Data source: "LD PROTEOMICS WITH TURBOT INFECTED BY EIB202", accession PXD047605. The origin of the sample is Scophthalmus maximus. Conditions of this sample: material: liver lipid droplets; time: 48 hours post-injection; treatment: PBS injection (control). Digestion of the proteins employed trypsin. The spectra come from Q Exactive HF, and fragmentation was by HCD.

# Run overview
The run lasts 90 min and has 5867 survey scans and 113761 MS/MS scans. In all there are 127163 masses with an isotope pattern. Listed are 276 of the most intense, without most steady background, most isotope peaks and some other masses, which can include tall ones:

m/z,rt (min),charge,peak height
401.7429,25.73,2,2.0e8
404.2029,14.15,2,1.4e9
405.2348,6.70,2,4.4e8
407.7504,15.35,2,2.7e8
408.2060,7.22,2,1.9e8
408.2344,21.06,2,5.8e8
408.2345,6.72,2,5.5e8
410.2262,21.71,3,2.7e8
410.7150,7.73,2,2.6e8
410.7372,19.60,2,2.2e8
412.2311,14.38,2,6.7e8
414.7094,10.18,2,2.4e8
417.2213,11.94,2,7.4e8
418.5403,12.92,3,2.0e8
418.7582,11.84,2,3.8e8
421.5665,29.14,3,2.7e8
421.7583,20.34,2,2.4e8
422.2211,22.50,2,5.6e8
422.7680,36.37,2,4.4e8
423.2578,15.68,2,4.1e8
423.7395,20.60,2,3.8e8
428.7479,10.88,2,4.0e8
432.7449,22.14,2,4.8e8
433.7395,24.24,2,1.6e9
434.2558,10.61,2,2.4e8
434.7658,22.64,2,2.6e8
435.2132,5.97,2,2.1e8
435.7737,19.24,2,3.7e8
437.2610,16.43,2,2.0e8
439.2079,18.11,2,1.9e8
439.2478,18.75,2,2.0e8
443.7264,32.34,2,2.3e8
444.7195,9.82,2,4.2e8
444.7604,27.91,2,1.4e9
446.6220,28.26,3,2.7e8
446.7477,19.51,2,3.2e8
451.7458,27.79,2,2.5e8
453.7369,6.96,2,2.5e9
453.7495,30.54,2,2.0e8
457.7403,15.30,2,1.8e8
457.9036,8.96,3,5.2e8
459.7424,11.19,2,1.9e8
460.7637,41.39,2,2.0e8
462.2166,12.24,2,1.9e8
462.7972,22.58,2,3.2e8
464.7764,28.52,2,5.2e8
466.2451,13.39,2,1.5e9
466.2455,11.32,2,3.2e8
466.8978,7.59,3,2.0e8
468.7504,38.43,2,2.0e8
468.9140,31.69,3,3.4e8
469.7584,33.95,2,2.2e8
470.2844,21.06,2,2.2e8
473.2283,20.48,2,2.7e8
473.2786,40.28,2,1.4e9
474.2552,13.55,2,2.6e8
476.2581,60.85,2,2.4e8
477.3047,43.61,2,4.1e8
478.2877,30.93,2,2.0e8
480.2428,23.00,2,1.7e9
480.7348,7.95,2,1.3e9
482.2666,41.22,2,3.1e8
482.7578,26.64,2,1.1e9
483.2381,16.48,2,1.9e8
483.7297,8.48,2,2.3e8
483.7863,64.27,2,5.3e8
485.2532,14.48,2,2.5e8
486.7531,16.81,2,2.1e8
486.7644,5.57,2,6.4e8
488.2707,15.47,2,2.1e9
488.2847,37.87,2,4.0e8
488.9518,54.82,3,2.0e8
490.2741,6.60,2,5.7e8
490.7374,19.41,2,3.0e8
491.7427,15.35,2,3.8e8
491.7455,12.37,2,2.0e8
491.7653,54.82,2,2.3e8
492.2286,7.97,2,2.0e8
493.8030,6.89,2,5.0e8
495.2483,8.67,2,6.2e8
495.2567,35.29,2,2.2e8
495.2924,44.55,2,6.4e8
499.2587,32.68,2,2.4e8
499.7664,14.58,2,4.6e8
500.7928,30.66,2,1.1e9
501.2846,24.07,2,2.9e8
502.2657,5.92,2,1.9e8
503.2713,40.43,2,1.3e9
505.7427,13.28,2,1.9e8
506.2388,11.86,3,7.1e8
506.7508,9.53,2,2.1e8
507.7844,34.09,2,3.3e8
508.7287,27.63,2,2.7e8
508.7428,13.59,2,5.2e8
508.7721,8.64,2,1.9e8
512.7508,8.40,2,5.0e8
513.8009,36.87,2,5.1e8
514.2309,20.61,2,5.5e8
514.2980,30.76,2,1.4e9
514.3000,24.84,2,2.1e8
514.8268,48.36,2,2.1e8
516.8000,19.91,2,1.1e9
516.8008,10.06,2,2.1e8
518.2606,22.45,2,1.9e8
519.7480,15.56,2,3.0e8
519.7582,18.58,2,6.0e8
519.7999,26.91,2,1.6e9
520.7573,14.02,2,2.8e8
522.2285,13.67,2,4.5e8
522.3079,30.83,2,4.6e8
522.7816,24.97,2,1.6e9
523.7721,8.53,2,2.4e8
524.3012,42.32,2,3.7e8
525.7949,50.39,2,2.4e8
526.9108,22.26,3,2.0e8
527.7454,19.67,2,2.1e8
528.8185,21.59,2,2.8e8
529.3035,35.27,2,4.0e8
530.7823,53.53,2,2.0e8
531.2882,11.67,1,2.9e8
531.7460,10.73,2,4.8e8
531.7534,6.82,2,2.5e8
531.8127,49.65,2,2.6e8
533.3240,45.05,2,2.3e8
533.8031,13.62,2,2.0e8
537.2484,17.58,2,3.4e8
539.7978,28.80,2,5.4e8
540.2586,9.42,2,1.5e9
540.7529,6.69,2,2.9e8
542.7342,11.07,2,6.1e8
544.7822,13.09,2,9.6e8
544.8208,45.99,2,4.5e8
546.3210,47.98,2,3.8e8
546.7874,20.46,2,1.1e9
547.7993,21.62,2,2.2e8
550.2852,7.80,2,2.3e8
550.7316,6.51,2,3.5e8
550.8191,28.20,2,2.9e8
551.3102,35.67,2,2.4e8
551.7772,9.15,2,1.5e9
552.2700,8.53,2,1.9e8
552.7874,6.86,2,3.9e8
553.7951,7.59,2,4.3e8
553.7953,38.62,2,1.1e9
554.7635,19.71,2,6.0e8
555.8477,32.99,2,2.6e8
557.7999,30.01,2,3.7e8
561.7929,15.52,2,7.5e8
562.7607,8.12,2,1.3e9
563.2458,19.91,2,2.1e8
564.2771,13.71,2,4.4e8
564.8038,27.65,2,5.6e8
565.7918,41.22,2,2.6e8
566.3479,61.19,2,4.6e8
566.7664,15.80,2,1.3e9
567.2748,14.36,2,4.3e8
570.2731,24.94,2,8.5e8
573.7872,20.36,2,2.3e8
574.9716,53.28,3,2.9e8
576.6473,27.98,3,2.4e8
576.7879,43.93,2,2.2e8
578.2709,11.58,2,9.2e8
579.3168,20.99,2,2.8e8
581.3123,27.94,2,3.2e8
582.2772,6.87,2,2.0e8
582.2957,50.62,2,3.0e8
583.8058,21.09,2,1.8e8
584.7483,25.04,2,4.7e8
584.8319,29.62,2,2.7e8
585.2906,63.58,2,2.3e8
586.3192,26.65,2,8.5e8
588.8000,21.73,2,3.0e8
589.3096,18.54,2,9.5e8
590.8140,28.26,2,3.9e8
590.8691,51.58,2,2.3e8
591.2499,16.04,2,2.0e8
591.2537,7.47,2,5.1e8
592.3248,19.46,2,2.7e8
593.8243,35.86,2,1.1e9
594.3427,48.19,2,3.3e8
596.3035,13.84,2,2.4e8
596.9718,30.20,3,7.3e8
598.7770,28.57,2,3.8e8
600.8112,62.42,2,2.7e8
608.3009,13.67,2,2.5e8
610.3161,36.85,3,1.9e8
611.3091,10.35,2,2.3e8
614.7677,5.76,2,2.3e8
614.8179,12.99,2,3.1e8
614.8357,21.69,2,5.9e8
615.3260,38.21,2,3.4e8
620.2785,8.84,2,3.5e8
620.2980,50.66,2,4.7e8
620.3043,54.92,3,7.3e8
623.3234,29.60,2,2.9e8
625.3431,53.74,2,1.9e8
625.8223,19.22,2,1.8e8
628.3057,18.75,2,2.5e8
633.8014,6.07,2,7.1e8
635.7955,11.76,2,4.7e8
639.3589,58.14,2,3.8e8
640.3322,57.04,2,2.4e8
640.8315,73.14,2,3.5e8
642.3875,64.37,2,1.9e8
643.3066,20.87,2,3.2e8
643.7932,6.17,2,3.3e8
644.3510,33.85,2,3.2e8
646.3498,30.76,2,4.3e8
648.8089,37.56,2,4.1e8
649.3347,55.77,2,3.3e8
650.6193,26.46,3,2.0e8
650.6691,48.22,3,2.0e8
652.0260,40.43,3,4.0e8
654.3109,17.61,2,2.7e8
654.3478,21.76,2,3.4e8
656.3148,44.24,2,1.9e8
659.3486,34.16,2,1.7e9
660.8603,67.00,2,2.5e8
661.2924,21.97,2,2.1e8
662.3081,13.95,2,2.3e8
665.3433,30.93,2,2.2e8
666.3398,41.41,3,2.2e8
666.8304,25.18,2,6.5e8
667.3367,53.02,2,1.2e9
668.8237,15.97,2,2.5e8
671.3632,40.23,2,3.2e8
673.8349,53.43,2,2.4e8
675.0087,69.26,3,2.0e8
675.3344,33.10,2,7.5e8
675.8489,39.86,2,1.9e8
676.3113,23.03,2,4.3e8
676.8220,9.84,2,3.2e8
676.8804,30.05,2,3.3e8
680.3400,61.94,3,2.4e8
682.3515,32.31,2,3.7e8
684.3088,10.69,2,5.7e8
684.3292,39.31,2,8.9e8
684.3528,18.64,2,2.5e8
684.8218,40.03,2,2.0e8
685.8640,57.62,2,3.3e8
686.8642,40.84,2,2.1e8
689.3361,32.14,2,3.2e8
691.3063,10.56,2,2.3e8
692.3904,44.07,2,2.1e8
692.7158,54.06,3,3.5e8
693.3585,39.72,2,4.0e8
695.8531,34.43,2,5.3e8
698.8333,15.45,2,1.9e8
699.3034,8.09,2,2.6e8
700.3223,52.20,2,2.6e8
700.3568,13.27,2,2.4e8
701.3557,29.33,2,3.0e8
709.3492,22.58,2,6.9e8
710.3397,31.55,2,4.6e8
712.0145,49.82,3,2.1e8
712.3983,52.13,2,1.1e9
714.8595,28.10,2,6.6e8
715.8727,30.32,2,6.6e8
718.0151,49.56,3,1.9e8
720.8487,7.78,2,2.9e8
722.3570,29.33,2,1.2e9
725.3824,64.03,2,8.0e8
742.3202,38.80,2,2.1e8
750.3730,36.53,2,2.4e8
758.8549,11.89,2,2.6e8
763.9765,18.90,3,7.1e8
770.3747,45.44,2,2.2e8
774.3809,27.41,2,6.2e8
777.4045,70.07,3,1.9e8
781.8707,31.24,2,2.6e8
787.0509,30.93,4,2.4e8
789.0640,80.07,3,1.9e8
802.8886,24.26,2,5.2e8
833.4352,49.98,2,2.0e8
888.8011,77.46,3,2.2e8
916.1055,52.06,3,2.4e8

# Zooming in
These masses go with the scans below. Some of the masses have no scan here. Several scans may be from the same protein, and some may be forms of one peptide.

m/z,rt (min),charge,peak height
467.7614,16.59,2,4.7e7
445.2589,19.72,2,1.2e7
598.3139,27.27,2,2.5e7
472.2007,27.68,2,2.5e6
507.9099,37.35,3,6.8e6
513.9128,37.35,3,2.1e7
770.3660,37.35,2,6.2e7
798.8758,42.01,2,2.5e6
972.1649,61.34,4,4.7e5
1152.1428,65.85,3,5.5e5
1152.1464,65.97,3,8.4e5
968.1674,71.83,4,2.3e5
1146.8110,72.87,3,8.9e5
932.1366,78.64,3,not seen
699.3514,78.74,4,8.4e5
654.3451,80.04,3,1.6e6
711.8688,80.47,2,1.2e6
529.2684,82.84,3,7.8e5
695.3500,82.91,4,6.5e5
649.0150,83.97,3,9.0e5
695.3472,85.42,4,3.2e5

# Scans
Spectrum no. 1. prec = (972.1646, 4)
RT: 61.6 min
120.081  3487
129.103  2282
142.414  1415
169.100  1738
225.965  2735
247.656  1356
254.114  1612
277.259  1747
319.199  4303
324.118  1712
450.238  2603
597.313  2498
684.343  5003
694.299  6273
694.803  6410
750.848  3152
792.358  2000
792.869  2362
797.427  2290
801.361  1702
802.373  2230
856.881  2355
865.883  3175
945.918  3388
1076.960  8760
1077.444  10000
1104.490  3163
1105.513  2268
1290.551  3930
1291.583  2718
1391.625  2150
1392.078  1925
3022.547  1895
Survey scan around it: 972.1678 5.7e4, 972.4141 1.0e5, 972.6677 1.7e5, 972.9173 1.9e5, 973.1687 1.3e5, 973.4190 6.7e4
Peaks accounted for: 319.199 y3; 450.238 y4; 597.313 y5; 684.343 y6; 797.427 y7; 1104.490 y9; 1290.551 y11; 1391.625 y12; 694.299 b11 2+; 750.848 b12 2+; 801.361 b13 2+; 865.883 b14 2+; 945.918 b15 2+; 1076.960 b17 2+; 129.103 y1-H2O; 792.358 b13-H2O 2+; 856.881 b14-H2O 2+; 120.081 Imm-F; 694.803 b11 2+ M+1
Candidate: YEEHTIHNTFDITEC[+57.0215]FDPSSATGEC[+57.0215]M[+15.9949]LSFMTAK [90%]

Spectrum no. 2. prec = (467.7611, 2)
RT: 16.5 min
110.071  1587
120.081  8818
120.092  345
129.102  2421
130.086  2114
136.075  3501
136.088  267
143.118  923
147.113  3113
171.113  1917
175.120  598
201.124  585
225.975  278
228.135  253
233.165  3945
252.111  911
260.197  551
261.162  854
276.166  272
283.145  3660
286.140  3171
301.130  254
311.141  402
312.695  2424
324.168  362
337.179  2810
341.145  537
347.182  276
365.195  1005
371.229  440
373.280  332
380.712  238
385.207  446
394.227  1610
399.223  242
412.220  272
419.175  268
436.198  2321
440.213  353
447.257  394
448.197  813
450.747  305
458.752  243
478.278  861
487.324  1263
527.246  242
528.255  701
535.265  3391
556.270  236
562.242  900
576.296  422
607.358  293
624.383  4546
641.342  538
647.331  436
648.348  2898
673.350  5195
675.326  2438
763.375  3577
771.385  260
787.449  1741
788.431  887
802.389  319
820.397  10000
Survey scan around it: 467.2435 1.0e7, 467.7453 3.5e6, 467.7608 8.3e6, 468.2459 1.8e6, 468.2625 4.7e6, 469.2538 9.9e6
Peaks accounted for: 147.113 y1; 260.197 y2; 373.280 y3; 487.324 y4; 624.383 y5; 312.695 y5 2+; 787.449 y6; 394.227 y6 2+; 311.141 b2; 448.197 b3; 562.242 b4; 675.326 b5; 129.102 y1-H2O; 130.086 y1-NH3; 607.358 y5-NH3; 771.385 b6-NH3; 283.145 a2; 647.331 a5; 458.752 p-H2O 2+; 228.135 int(NL); 252.111 int(HN); 301.130 int(YH); 365.195 int(HNL); 478.278 int(HNLL); 528.255 int(YHNL); 110.071 Imm-H; 120.081 Imm-F; 136.075 Imm-Y
Candidate: FYHNLLK [99%]
Likely also present: IGDLVC[+57.0215]TR, charge 2, m/z 467.25; its peaks: 171.113 b2; 175.120 y1; 276.166 y2; 286.140 b3; 399.223 b4; 436.198 y3; 535.265 y4; 648.348 y5; 763.375 y6; 820.397 y7

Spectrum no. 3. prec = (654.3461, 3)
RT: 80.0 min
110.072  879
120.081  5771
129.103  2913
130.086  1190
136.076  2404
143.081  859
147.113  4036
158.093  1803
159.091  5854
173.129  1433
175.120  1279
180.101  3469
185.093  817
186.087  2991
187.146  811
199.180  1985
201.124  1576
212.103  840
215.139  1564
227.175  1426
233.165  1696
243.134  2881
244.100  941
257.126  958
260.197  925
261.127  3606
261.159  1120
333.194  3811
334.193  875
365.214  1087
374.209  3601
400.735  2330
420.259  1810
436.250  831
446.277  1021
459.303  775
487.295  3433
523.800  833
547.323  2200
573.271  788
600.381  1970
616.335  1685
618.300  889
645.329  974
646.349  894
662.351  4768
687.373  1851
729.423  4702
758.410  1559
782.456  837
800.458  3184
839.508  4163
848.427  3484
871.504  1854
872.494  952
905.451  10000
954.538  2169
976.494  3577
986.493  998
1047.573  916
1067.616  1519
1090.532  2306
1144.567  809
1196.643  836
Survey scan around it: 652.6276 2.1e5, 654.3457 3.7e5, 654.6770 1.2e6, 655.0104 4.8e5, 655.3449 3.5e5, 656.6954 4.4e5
Peaks accounted for: 147.113 y1; 333.194 y2; 446.277 y3; 547.323 y4; 662.351 y5; 848.427 y6; 905.451 y7; 976.494 y8; 1090.532 y9; 261.127 b2; 374.209 b3; 487.295 b4; 600.381 b5; 729.423 b6; 800.458 b7; 871.504 b8; 129.103 y1-H2O; 130.086 y1-NH3; 645.329 y5-NH3; 782.456 b7-H2O; 459.303 a4; 143.081 int(AA); 158.093 int(AN-CO); 186.087 int(AN); 187.146 int(TL-CO); 199.180 int(II-CO); 215.139 int(TL); 227.175 int(II); 243.134 int(IE); 257.126 int(AAN); 159.091 Imm-W
Candidate: LM[+15.9949]IIIEAANAGWDTLWK [99%]

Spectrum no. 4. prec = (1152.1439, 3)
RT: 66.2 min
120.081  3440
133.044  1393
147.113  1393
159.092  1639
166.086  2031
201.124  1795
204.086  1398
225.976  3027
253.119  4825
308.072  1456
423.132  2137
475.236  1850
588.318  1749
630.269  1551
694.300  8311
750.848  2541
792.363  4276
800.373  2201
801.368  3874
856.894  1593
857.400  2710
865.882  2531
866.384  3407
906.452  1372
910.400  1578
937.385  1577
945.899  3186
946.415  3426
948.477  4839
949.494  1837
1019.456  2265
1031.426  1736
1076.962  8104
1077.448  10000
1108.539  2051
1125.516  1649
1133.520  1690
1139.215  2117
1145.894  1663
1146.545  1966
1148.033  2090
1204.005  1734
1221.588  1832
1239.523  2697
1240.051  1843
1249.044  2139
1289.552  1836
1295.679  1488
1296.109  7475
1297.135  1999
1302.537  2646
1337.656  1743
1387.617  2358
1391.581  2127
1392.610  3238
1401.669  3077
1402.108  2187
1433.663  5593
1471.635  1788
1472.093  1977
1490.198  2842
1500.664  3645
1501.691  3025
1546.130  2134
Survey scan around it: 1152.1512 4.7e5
Against scan 1, this peptide measures about 431.22 Da lighter. Recurring here: scan 1's b11 2+, b12 2+, b13 2+, b14 2+, b15 2+ and b17 2+. Shifted by that mass: that scan's y6 to 253.119 (y2 here).
Peaks accounted for: 166.086 y1; 253.119 y2; 1031.426 y9; 1302.537 y12; 910.400 b7; 1125.516 b9; 1387.617 b11; 694.300 b11 2+; 1500.664 b12; 750.848 b12 2+; 801.368 b13 2+; 865.882 b14 2+; 945.899 b15 2+; 1019.456 b16 2+; 1076.962 b17 2+; 1391.581 b24 2+; 792.363 b13-H2O 2+; 856.894 b14-H2O 2+; 937.385 b15-NH3 2+; 1204.005 b20-NH3 2+; 1239.523 b21-NH3 2+; 1289.552 b22-H2O 2+; 201.124 int(LS); 308.072 int(C[+57.0215]M[+15.9949]); 423.132 int(C[+57.0215]FD); 120.081 Imm-F; 133.044 Imm-C(cam); 857.400 b14-H2O 2+ M+1; 866.384 b14 2+ M+1
Candidate: YEEHTIHNTFDITEC[+57.0215]FDPSSATGEC[+57.0215]M[+15.9949]LSF [90%]

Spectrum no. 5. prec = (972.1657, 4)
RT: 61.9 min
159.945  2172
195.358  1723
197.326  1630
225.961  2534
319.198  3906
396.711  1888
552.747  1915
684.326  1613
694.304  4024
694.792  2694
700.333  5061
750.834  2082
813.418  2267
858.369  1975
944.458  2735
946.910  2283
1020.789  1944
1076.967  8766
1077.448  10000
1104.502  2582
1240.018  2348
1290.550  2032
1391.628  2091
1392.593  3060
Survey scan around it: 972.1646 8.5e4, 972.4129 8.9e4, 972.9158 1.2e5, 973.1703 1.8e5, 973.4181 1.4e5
Same precursor as scan 1 and at about the same time. A modification may sit on another residue here, which would move the fragments between the two sites. Recurring here: scan 1's b11 2+, b12 2+, y3, y9 and y11.
Peaks accounted for: 319.198 y3; 700.333 y6; 813.418 y7; 944.458 y8; 1104.502 y9; 552.747 y9 2+; 1290.550 y11; 694.304 b11 2+; 750.834 b12 2+; 858.369 y16-H2O 2+
Candidate: YEEHTIHNTFDITEC[+57.0215]FDPSSATGEC[+57.0215]MLSFM[+15.9949]TAK [90%]

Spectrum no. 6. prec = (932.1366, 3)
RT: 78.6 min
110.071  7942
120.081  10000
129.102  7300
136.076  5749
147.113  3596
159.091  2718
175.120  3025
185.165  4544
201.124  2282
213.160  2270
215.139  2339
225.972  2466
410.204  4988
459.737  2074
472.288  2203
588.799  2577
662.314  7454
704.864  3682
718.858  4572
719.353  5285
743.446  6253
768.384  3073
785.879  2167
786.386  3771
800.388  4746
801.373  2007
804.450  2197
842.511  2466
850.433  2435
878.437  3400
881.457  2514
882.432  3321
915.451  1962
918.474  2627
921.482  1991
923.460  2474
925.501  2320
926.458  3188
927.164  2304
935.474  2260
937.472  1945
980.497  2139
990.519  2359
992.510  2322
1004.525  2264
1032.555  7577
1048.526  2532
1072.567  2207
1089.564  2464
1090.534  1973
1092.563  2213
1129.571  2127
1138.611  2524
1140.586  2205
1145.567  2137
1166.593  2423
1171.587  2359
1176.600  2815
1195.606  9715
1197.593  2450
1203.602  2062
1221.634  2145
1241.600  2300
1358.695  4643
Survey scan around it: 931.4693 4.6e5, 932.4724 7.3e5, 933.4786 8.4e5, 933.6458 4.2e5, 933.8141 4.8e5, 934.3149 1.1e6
Peaks accounted for: 147.113 y1; 804.450 y7; 1032.555 y9; 1195.606 y10; 1358.695 y11; 1048.526 b8; 1176.600 b9; 588.799 b9 2+; 662.314 b10 2+; 718.858 b11 2+; 800.388 b12 2+; 129.102 y1-H2O; 921.482 y15-H2O 2+; 926.458 p-NH3 3+; 110.071 Imm-H; 120.081 Imm-F; 136.076 Imm-Y
Candidate: KFDFIHM[+15.9949]IQM[+15.9949]LYYVENLTDTIK [90%]

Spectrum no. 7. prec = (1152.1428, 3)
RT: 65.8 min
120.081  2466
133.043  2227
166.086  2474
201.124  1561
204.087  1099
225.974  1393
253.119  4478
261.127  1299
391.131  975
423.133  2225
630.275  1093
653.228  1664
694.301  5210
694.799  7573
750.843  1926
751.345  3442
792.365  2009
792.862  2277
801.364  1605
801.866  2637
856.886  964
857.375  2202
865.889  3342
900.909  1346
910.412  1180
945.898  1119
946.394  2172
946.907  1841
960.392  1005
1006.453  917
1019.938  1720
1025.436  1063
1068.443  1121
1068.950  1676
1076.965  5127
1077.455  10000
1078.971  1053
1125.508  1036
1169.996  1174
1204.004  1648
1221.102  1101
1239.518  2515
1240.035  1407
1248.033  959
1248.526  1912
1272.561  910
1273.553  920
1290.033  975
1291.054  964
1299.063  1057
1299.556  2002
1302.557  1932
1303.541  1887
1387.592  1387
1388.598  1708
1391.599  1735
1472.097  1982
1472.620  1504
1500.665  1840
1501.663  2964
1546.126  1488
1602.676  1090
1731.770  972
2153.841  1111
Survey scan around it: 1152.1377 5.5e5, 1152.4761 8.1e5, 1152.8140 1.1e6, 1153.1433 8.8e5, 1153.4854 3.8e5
The same precursor as scan 4 and at about the same time. Recurring here: scan 4's b13 2+, b14 2+, b15 2+, b17 2+, b24 2+, y1, y2 and y12.
Peaks accounted for: 166.086 y1; 253.119 y2; 960.392 y8; 1302.557 y12; 910.412 b7; 1125.508 b9; 1272.561 b10; 1387.592 b11; 694.301 b11 2+; 1500.665 b12; 750.843 b12 2+; 801.364 b13 2+; 865.889 b14 2+; 945.898 b15 2+; 1076.965 b17 2+; 1248.033 b21 2+; 1391.599 b24 2+; 1006.453 b8-H2O; 792.365 b13-H2O 2+; 792.862 b13-NH3 2+; 856.886 b14-H2O 2+; 857.375 b14-NH3 2+; 1068.443 b17-NH3 2+; 1204.004 b20-NH3 2+; 1239.518 b21-NH3 2+; 1290.033 b22-NH3 2+; 201.124 int(LS); 261.127 int(M[+15.9949]L); 391.131 int(TEC[+57.0215]); 423.133 int(C[+57.0215]FD); 120.081 Imm-F; 133.043 Imm-C(cam); 694.799 b11 2+ M+1; 751.345 b12 2+ M+1; 801.866 b13 2+ M+1; 946.394 b15 2+ M+1; 1068.950 b17-NH3 2+ M+1; 1248.526 b21 2+ M+1; 1388.598 b11 M+1; 1501.663 b12 M+1
Candidate: YEEHTIHNTFDITEC[+57.0215]FDPSSATGEC[+57.0215]M[+15.9949]LSF [90%]

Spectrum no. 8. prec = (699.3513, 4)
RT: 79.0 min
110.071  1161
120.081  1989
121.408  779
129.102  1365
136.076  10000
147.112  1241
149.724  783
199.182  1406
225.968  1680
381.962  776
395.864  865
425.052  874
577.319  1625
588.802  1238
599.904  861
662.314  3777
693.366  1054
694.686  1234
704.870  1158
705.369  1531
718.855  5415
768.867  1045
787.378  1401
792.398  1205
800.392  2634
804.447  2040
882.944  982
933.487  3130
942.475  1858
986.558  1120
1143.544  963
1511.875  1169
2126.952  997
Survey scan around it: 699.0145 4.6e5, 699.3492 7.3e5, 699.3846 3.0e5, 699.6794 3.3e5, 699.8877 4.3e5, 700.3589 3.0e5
Same neutral mass as scan 6, at another charge and at about the same time. The peaks in common include that scan's b9 2+, b10 2+, b11 2+, b12 2+, y1 and y7.
Peaks accounted for: 147.112 y1; 577.319 y5; 804.447 y7; 933.487 y8; 588.802 b9 2+; 662.314 b10 2+; 718.855 b11 2+; 800.392 b12 2+; 129.102 y1-H2O; 110.071 Imm-H; 120.081 Imm-F; 136.076 Imm-Y
Candidate: KFDFIHM[+15.9949]IQM[+15.9949]LYYVENLTDTIK [90%]

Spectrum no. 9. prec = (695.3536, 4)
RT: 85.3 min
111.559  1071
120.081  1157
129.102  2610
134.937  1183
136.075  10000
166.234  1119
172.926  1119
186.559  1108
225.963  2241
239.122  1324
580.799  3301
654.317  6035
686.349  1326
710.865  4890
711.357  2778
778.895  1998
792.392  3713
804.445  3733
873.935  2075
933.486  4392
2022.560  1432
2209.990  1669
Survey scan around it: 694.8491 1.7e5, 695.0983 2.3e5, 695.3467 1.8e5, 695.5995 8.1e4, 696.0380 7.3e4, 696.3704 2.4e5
Relative to scan 8, the neutral mass is about 15.99 Da lighter. Recurring here: scan 8's y7 and y8. Moved by the same mass, divided by the ion's charge: that scan's b9 2+ to 580.799, b10 2+ to 654.317, b11 2+ to 710.865, b12 2+ to 792.392.
Peaks accounted for: 804.445 y7; 933.486 y8; 580.799 b9 2+; 654.317 b10 2+; 710.865 b11 2+; 792.392 b12 2+; 873.935 b13 2+; 129.102 y1-H2O; 120.081 Imm-F; 136.075 Imm-Y
Candidate: KFDFIHMIQM[+15.9949]LYYVENLTDTIK [85%]

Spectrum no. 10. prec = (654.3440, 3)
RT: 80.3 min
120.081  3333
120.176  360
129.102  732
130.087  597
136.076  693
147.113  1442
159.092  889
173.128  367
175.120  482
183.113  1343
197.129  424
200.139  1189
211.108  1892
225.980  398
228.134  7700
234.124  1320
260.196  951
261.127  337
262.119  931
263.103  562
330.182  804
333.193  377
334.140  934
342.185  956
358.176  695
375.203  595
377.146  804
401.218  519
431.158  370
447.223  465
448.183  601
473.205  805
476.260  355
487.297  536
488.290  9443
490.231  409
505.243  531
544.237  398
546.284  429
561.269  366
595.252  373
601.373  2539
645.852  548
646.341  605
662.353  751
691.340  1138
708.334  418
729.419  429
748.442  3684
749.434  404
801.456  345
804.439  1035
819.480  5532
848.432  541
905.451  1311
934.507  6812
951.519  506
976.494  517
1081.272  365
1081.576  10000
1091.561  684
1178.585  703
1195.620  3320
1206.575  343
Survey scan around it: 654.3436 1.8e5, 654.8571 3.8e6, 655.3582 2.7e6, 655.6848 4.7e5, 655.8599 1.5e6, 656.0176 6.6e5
The same precursor as scan 3 and at about the same time. Recurring here: that scan's b4, b6, y1, y2, y5, y6, y7 and y8.
Peaks accounted for: 147.113 y1; 333.193 y2; 662.353 y5; 848.432 y6; 905.451 y7; 976.494 y8; 261.127 b2; 487.297 b4; 729.419 b6; 129.102 y1-H2O; 130.087 y1-NH3; 197.129 b2-CH4SO; 159.092 Imm-W
Candidate: LM[+15.9949]IIIEAANAGWDTLWK [90%]

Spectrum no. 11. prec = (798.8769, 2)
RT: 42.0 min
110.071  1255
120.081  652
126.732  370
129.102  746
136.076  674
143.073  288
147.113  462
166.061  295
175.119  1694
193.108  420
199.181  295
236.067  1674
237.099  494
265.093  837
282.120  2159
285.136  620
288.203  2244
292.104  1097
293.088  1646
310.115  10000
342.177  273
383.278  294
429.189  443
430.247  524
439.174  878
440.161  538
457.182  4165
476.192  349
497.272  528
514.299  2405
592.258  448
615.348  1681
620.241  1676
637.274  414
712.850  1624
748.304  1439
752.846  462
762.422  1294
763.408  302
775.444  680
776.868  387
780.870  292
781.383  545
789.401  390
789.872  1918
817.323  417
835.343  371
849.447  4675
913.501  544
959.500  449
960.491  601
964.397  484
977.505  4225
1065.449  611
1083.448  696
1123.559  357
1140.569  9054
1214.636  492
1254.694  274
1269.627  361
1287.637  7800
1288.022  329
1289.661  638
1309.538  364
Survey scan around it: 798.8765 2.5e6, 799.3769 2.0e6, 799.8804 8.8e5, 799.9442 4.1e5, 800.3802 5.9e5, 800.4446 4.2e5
Peaks accounted for: 175.119 y1; 288.203 y2; 514.299 y4; 615.348 y5; 762.422 y6; 849.447 y7; 977.505 y8; 1140.569 y9; 1287.637 y10; 712.850 y11 2+; 310.115 b2; 457.182 b3; 620.241 b4; 748.304 b5; 835.343 b6; 1083.448 b8; 1309.538 b10; 497.272 y4-NH3; 959.500 y8-H2O; 1269.627 y10-H2O; 292.104 b2-H2O; 439.174 b3-H2O; 817.323 b6-H2O; 964.397 b7-H2O; 1065.449 b8-H2O; 282.120 a2; 429.189 a3; 789.872 p-H2O 2+; 285.136 int(HF); 110.071 Imm-H; 120.081 Imm-F; 136.076 Imm-Y
Candidate: [+57.0215]-DHFYQSFTPEIR [80%] or D[+57.0215]HFYQSFTPEIR [5%]

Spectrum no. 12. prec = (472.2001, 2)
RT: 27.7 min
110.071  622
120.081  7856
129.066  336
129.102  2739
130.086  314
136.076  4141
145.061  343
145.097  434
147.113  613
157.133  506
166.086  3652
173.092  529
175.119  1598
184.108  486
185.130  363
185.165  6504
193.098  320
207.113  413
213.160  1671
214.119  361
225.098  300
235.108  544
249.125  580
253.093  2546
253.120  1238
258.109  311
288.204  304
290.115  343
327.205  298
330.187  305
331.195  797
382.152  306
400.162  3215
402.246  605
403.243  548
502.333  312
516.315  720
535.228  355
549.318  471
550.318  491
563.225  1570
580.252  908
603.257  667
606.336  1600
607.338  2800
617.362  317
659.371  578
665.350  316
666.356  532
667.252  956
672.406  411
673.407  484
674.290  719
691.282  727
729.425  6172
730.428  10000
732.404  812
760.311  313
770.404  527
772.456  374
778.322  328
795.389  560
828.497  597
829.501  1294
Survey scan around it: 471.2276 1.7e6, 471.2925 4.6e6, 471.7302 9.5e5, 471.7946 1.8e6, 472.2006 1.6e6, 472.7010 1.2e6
Peaks accounted for: 166.086 y1; 253.120 y2; 253.093 b2; 400.162 b3; 563.225 b4; 691.282 b5; 778.322 b6; 235.108 y2-H2O; 382.152 b3-H2O; 760.311 b6-H2O; 225.098 a2; 535.228 a4; 110.071 Imm-H; 120.081 Imm-F; 136.076 Imm-Y
Candidate: DHFYQSF [95%]

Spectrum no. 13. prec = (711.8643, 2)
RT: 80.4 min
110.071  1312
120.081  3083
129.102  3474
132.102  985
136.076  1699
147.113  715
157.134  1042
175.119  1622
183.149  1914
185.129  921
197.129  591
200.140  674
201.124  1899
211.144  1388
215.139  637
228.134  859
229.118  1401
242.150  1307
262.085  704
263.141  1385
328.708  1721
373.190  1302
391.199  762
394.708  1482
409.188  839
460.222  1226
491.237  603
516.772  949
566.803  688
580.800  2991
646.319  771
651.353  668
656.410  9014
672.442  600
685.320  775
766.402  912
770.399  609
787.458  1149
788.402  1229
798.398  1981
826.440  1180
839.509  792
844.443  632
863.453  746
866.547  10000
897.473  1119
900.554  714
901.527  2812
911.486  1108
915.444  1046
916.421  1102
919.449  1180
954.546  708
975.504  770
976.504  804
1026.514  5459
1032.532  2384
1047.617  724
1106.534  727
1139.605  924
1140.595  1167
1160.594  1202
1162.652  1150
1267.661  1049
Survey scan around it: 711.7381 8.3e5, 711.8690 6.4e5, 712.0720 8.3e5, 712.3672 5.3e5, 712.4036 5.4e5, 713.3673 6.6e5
Peaks accounted for: 132.102 y1; 263.141 y2; 391.199 b3; 651.353 b5; 788.402 b6; 394.708 b6 2+; 919.449 b7; 1032.532 b8; 516.772 b8 2+; 1160.594 b9; 580.800 b9 2+; 646.319 b10 2+; 373.190 b3-H2O; 770.399 b6-H2O; 110.071 Imm-H; 120.081 Imm-F
Candidate: KFDFIHMIQML [99%]

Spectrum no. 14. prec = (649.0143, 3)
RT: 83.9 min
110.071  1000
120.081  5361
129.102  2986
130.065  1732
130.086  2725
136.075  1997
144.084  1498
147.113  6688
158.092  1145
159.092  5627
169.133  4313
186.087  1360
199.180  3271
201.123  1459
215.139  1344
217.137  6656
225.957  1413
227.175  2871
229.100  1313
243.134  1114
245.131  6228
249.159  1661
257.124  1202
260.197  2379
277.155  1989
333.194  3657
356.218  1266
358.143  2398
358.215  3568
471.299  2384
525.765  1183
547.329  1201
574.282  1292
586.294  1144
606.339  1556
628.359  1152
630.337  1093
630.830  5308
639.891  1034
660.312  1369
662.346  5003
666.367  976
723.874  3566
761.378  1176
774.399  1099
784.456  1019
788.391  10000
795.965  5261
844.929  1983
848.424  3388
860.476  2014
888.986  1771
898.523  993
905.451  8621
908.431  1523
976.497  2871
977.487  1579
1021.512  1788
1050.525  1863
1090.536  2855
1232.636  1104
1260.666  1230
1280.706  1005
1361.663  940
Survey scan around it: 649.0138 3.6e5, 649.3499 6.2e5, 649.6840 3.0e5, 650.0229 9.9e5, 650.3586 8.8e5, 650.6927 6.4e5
Compared with scan 10, this peptide measures about 15.99 Da lighter. The peaks in common include scan 10's y1, y2, y5, y6, y7 and y8. Shifted by that mass: scan 10's b2 to 245.131, b4 to 471.299.
Peaks accounted for: 147.113 y1; 333.194 y2; 547.329 y4; 662.346 y5; 848.424 y6; 905.451 y7; 976.497 y8; 1090.536 y9; 1361.663 y12; 245.131 b2; 358.215 b3; 471.299 b4; 784.456 b7; 129.102 y1-H2O; 130.086 y1-NH3; 217.137 a2; 257.124 int(AAN); 356.218 int(IIE); 159.092 Imm-W
Candidate: LMIIIEAANAGWDTLWK [99%]

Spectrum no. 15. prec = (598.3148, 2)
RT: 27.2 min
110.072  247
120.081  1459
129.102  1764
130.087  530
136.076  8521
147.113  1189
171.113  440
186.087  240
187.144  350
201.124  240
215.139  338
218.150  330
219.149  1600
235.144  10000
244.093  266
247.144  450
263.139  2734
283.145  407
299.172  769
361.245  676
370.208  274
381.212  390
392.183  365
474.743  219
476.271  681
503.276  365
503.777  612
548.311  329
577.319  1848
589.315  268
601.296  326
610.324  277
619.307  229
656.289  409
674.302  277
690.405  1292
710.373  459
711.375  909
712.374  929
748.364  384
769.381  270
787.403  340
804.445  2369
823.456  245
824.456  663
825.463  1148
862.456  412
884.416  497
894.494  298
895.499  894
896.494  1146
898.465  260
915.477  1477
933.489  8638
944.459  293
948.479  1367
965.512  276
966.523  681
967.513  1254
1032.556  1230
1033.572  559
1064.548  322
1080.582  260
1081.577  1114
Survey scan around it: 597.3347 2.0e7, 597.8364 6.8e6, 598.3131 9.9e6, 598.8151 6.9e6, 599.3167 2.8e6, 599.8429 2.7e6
Compared with scan 8, this peptide measures about 1598.76 Da lighter. The peaks in common include scan 8's y1, y5, y7 and y8.
Peaks accounted for: 147.113 y1; 361.245 y3; 476.271 y4; 577.319 y5; 690.405 y6; 804.445 y7; 933.489 y8; 1032.556 y9; 263.139 b2; 392.183 b3; 619.307 b5; 129.102 y1-H2O; 130.087 y1-NH3; 915.477 y8-H2O; 601.296 b5-H2O; 235.144 a2; 187.144 int(LT-CO); 215.139 int(LT); 244.093 int(EN); 136.076 Imm-Y
Candidate: YVENLTDTIK [99%]

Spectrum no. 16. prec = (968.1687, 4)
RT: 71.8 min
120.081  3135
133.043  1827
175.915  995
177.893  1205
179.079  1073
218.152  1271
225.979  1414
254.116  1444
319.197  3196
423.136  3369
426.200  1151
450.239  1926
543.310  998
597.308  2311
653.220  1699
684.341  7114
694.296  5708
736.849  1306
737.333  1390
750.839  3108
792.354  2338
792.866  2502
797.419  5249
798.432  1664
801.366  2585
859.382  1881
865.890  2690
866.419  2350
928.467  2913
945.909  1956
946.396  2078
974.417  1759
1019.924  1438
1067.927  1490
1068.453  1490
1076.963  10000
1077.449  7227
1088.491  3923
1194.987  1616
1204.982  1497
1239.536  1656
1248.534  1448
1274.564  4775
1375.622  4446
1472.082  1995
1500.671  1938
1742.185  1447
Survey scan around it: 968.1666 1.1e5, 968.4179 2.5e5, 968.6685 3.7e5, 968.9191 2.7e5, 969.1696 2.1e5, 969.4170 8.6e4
Relative to scan 1, the neutral mass is about 15.98 Da lighter. Recurring here: that scan's b14 2+, b15 2+, b17 2+, y3, y4, y5, y6 and y7. Moved by the same mass: scan 1's y9 to 1088.491, y11 to 1274.564, y12 to 1375.622.
Peaks accounted for: 218.152 y2; 319.197 y3; 450.239 y4; 597.308 y5; 684.341 y6; 797.419 y7; 928.467 y8; 1088.491 y9; 1274.564 y11; 1375.622 y12; 859.382 y16 2+; 694.296 b11 2+; 1500.671 b12; 750.839 b12 2+; 801.366 b13 2+; 865.890 b14 2+; 945.909 b15 2+; 1076.963 b17 2+; 792.354 b13-H2O 2+; 792.866 b13-NH3 2+; 1067.927 b17-H2O 2+; 1068.453 b17-NH3 2+; 1239.536 b21-NH3 2+; 423.136 int(C[+57.0215]FD); 120.081 Imm-F; 133.043 Imm-C(cam)
Candidate: YEEHTIHNTFDITEC[+57.0215]FDPSSATGEC[+57.0215]MLSFMTAK [99%]

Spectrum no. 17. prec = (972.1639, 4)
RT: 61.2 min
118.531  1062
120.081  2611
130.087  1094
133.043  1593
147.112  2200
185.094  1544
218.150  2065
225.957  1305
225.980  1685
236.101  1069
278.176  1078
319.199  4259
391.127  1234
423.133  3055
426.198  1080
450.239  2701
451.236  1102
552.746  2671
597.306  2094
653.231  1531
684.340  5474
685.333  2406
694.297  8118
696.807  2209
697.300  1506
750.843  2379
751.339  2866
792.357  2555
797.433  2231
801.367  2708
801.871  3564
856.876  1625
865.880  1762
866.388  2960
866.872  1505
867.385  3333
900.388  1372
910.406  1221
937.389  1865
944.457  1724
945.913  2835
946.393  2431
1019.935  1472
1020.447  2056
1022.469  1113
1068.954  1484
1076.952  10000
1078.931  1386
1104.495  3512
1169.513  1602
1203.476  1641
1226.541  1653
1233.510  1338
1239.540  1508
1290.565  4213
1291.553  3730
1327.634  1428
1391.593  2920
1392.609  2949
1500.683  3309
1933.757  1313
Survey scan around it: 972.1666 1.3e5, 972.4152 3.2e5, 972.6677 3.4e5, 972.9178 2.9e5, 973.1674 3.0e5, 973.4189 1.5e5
The same precursor as scan 1 and at about the same time. Recurring here: scan 1's b17 2+, y3, y4, y5, y6, y7, y9 and y11.
Peaks accounted for: 147.112 y1; 218.150 y2; 319.199 y3; 450.239 y4; 597.306 y5; 684.340 y6; 797.433 y7; 944.457 y8; 1104.495 y9; 552.746 y9 2+; 1233.510 y10; 1290.565 y11; 1391.593 y12; 867.385 y16 2+; 910.406 b7; 694.297 b11 2+; 1500.683 b12; 750.843 b12 2+; 801.367 b13 2+; 865.880 b14 2+; 945.913 b15 2+; 1076.952 b17 2+; 130.087 y1-NH3; 792.357 b13-H2O 2+; 856.876 b14-H2O 2+; 937.389 b15-NH3 2+; 185.094 int(PS); 391.127 int(TEC[+57.0215]); 423.133 int(C[+57.0215]FD); 120.081 Imm-F; 133.043 Imm-C(cam); 751.339 b12 2+ M+1; 801.871 b13 2+ M+1; 866.388 b14 2+ M+1
Candidate: YEEHTIHNTFDITEC[+57.0215]FDPSSATGEC[+57.0215]M[+15.9949]LSFMTAK [99%]

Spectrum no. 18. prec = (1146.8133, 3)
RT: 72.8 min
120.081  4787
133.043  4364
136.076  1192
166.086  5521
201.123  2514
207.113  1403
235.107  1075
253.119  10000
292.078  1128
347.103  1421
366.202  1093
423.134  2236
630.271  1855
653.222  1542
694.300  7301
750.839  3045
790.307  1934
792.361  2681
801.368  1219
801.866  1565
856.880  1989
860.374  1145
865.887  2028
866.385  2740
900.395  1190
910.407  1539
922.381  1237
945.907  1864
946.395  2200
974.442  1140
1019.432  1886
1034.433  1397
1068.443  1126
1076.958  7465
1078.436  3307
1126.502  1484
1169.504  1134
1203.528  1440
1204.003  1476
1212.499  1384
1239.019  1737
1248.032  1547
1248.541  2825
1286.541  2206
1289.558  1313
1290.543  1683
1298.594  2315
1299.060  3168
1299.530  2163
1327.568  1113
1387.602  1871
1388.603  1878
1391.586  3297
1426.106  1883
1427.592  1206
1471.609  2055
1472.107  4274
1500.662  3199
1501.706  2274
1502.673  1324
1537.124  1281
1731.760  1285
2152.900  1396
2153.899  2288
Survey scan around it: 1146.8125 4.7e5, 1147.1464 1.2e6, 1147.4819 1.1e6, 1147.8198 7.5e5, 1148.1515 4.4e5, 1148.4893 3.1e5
Against scan 7, this peptide measures about 15.99 Da lighter. Recurring here: that scan's b13 2+, b14 2+, b15 2+, b17 2+, b21 2+, b24 2+, y1 and y2. Shifted by that mass: that scan's y12 to 1286.541.
Peaks accounted for: 166.086 y1; 253.119 y2; 366.202 y3; 1286.541 y12; 910.407 b7; 1387.602 b11; 694.300 b11 2+; 1500.662 b12; 750.839 b12 2+; 801.368 b13 2+; 865.887 b14 2+; 945.907 b15 2+; 1019.432 b16 2+; 2152.900 b17; 1076.958 b17 2+; 1212.499 b20 2+; 1248.032 b21 2+; 1391.586 b24 2+; 1471.609 b25 2+; 1537.124 b26 2+; 235.107 y2-H2O; 792.361 b13-H2O 2+; 856.880 b14-H2O 2+; 1068.443 b17-NH3 2+; 1204.003 b20-NH3 2+; 1239.019 b21-H2O 2+; 1289.558 b22-H2O 2+; 201.123 int(LS); 292.078 int(C[+57.0215]M); 347.103 int(GEC[+57.0215]); 423.134 int(C[+57.0215]FD); 120.081 Imm-F; 133.043 Imm-C(cam); 136.076 Imm-Y; 801.866 b13 2+ M+1; 866.385 b14 2+ M+1; 1248.541 b21 2+ M+1; 1388.603 b11 M+1; 1472.107 b25 2+ M+1; 2153.899 b17 M+1
Candidate: YEEHTIHNTFDITEC[+57.0215]FDPSSATGEC[+57.0215]MLSF [99%]

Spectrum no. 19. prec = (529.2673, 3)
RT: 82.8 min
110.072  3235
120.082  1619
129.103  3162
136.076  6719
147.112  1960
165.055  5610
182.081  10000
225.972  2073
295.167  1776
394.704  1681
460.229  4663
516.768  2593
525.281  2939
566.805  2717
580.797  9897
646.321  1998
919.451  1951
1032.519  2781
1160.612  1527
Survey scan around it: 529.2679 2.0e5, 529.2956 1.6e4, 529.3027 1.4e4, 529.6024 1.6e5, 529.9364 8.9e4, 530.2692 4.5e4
Against scan 13, this peptide measures about 163.07 Da heavier. Shared peaks include that scan's b6 2+, b7, b8, b8 2+, b9, b9 2+ and b10 2+. Shifted by that mass: scan 13's y1 to 295.167 (y2 here).
Peaks accounted for: 182.081 y1; 295.167 y2; 394.704 b6 2+; 919.451 b7; 460.229 b7 2+; 1032.519 b8; 516.768 b8 2+; 1160.612 b9; 580.797 b9 2+; 646.321 b10 2+; 110.072 Imm-H; 120.082 Imm-F; 136.076 Imm-Y
Candidate: KFDFIHMIQMLY [99%]

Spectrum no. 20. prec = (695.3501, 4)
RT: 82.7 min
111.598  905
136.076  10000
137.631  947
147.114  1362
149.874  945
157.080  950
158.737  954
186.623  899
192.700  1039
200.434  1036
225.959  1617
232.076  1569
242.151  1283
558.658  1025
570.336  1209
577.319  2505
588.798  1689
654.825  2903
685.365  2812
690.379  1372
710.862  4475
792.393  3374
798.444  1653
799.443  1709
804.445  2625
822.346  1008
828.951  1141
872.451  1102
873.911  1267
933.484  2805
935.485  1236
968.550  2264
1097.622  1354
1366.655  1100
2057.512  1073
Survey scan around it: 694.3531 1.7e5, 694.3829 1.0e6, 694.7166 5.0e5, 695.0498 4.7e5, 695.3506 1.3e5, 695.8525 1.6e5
Same precursor as scan 9, but 3 min earlier. A modification may sit on another residue here, which would move the fragments between the two sites. The peaks in common include scan 9's b11 2+, b12 2+, y7 and y8.
Peaks accounted for: 147.114 y1; 577.319 y5; 804.445 y7; 933.484 y8; 588.798 b9 2+; 710.862 b11 2+; 792.393 b12 2+; 873.911 b13 2+; 242.151 int(IQ); 136.076 Imm-Y
Candidate: KFDFIHM[+15.9949]IQMLYYVENLTDTIK [85%]
Likely also present: AC[+57.0215]LLQDGLLQGLLDNPALR, charge 3, m/z 694.05; its peaks: 232.076 b2; 570.336 y5; 685.365 y6; 798.444 y7; 968.550 y9

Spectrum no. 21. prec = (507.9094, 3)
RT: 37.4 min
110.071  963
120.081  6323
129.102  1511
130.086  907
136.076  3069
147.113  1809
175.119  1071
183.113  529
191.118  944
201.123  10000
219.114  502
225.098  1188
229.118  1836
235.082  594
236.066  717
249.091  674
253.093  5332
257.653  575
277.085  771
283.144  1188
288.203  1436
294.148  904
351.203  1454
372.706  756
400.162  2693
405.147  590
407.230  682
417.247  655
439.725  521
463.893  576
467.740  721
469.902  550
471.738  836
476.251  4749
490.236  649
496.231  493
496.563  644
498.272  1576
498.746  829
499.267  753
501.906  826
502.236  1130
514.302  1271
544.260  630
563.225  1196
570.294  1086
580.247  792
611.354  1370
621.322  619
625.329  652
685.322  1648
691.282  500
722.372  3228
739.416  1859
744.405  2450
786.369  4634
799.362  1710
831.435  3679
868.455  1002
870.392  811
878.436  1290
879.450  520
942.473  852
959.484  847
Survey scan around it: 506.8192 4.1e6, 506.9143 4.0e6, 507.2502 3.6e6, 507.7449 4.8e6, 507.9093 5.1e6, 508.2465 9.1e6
Relative to scan 12, this peptide measures about 578.32 Da heavier. Shared peaks include that scan's b2, b3, b4 and b5. Shifted by that mass: scan 12's y1 to 744.405 (y6 here), y2 to 831.435 (y7 here).
Peaks accounted for: 175.119 y1; 288.203 y2; 417.247 y3; 514.302 y4; 257.653 y4 2+; 744.405 y6; 372.706 y6 2+; 831.435 y7; 253.093 b2; 400.162 b3; 563.225 b4; 691.282 b5; 942.473 y8-NH3; 471.738 y8-NH3 2+; 235.082 b2-H2O; 225.098 a2; 501.906 p-H2O 3+; 502.236 p-NH3 3+; 110.071 Imm-H; 120.081 Imm-F; 136.076 Imm-Y
Candidate: DHFYQSFT[-18.0106]PEIR [85%]

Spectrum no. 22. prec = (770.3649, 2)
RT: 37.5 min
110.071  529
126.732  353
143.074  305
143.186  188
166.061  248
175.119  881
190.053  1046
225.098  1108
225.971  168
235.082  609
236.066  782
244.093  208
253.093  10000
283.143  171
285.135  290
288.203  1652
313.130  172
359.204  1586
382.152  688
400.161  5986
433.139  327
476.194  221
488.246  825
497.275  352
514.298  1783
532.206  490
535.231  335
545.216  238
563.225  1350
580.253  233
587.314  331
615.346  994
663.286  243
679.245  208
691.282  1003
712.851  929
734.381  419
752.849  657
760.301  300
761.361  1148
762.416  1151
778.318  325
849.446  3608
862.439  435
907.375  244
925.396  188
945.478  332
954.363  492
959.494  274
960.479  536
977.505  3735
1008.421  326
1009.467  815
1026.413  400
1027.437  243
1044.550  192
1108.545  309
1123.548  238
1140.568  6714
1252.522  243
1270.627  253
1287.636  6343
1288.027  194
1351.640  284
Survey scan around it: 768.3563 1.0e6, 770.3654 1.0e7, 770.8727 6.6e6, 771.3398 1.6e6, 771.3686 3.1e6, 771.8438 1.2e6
Compared with scan 21, this peptide measures about 18.01 Da heavier. Recurring here: that scan's b2, b3, b4, b5, y1, y2 and y4. Shifted by that mass: that scan's y6 to 762.416, y7 to 849.446.
Peaks accounted for: 175.119 y1; 288.203 y2; 514.298 y4; 615.346 y5; 762.416 y6; 849.446 y7; 977.505 y8; 1140.568 y9; 1287.636 y10; 712.851 y11 2+; 253.093 b2; 400.161 b3; 563.225 b4; 691.282 b5; 778.318 b6; 1252.522 b10; 497.275 y4-NH3; 959.494 y8-H2O; 960.479 y8-NH3; 1123.548 y9-NH3; 235.082 b2-H2O; 382.152 b3-H2O; 545.216 b4-H2O; 760.301 b6-H2O; 907.375 b7-H2O; 1008.421 b8-H2O; 225.098 a2; 535.231 a4; 663.286 a5; 761.361 p-H2O 2+; 285.135 int(HF); 110.071 Imm-H
Candidate: DHFYQSFTPEIR [99%]

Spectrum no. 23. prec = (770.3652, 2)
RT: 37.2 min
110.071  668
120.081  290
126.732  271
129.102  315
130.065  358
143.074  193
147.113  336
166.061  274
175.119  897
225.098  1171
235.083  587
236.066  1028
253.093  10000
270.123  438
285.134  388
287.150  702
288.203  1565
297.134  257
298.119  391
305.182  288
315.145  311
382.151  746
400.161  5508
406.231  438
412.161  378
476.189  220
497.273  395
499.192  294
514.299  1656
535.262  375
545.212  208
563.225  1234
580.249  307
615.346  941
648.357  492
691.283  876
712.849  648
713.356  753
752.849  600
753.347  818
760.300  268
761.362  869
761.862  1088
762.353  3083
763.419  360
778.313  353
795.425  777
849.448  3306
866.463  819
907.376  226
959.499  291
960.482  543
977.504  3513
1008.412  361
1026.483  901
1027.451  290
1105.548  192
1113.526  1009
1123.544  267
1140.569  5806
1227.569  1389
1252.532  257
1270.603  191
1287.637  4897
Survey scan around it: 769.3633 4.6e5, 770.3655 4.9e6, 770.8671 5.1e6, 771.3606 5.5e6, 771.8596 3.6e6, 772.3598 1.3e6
Same precursor as scan 22 and at about the same time. Recurring here: scan 22's y2, y4, y5, y7, y8, y9, y10 and y11 2+.
Peaks accounted for: 175.119 y1; 288.203 y2; 514.299 y4; 615.346 y5; 849.448 y7; 977.504 y8; 1140.569 y9; 1287.637 y10; 712.849 y11 2+; 253.093 b2; 400.161 b3; 563.225 b4; 691.283 b5; 778.313 b6; 1252.532 b10; 497.273 y4-NH3; 959.499 y8-H2O; 960.482 y8-NH3; 1123.544 y9-NH3; 1270.603 y10-NH3; 235.083 b2-H2O; 382.151 b3-H2O; 545.212 b4-H2O; 760.300 b6-H2O; 907.376 b7-H2O; 1008.412 b8-H2O; 225.098 a2; 761.362 p-H2O 2+; 285.134 int(HF); 110.071 Imm-H; 120.081 Imm-F; 713.356 y11 2+ M+1; 761.862 p-H2O 2+ M+1
Candidate: DHFYQSFTPEIR [99%]
Likely also present: QWNSC[+57.0215]AFLETSAK, charge 2, m/z 771.36; its peaks: 147.113 y1; 305.182 y3; 315.145 b2; 406.231 y4; 648.357 y6; 795.425 y7; 866.463 y8; 1113.526 y10; 1227.569 y11

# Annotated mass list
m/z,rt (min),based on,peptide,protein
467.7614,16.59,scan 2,FYHNLLK,Histamine N-methyltransferase (A0A8D2ZLF9)
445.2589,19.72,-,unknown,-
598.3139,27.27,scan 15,YVENLTDTIK,Histamine N-methyltransferase (A0A8D2ZLF9)
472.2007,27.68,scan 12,DHFYQSF,Histamine N-methyltransferase (A0A8D2ZLF9)
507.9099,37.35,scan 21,DHFYQSFT[-18.0106]PEIR,Histamine N-methyltransferase (A0A8D2ZLF9)
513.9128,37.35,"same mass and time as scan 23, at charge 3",DHFYQSFTPEIR,Histamine N-methyltransferase (A0A8D2ZLF9)
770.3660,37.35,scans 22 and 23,DHFYQSFTPEIR,Histamine N-methyltransferase (A0A8D2ZLF9)
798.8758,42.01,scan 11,[+57.0215]-DHFYQSFTPEIR (site uncertain),Histamine N-methyltransferase (A0A8D2ZLF9)
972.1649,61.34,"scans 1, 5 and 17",YEEHTIHNTFDITEC[+57.0215]FDPSSATGEC[+57.0215]M[+15.9949]LSFMTAK,Histamine N-methyltransferase (A0A8D2ZLF9)
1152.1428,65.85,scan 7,YEEHTIHNTFDITEC[+57.0215]FDPSSATGEC[+57.0215]M[+15.9949]LSF,Histamine N-methyltransferase (A0A8D2ZLF9)
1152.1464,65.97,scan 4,YEEHTIHNTFDITEC[+57.0215]FDPSSATGEC[+57.0215]M[+15.9949]LSF,Histamine N-methyltransferase (A0A8D2ZLF9)
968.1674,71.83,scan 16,YEEHTIHNTFDITEC[+57.0215]FDPSSATGEC[+57.0215]MLSFMTAK,Histamine N-methyltransferase (A0A8D2ZLF9)
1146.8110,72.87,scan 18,YEEHTIHNTFDITEC[+57.0215]FDPSSATGEC[+57.0215]MLSF,Histamine N-methyltransferase (A0A8D2ZLF9)
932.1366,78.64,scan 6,KFDFIHM[+15.9949]IQM[+15.9949]LYYVENLTDTIK,Histamine N-methyltransferase (A0A8D2ZLF9)
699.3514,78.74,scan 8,KFDFIHM[+15.9949]IQM[+15.9949]LYYVENLTDTIK,Histamine N-methyltransferase (A0A8D2ZLF9)
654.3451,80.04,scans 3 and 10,LM[+15.9949]IIIEAANAGWDTLWK,Histamine N-methyltransferase (A0A8D2ZLF9)
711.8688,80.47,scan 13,KFDFIHMIQML,Histamine N-methyltransferase (A0A8D2ZLF9)
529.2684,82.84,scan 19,KFDFIHMIQMLY,Histamine N-methyltransferase (A0A8D2ZLF9)
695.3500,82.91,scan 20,KFDFIHM[+15.9949]IQMLYYVENLTDTIK,Histamine N-methyltransferase (A0A8D2ZLF9)
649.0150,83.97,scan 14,LMIIIEAANAGWDTLWK,Histamine N-methyltransferase (A0A8D2ZLF9)
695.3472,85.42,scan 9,KFDFIHMIQM[+15.9949]LYYVENLTDTIK,Histamine N-methyltransferase (A0A8D2ZLF9)

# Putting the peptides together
- Scans 1, 2, 3, 4, 5, 6, 7, 8, 9, 10, 11, 12, 13, 14, 15, 16, 17, 18, 19, 20, 21, 22 and 23: 10 peptides of Histamine N-methyltransferase (LOC118282524, A0A8D2ZLF9). These scans cover residues 416-444, 449-465 and 496-540 of its 572 residues.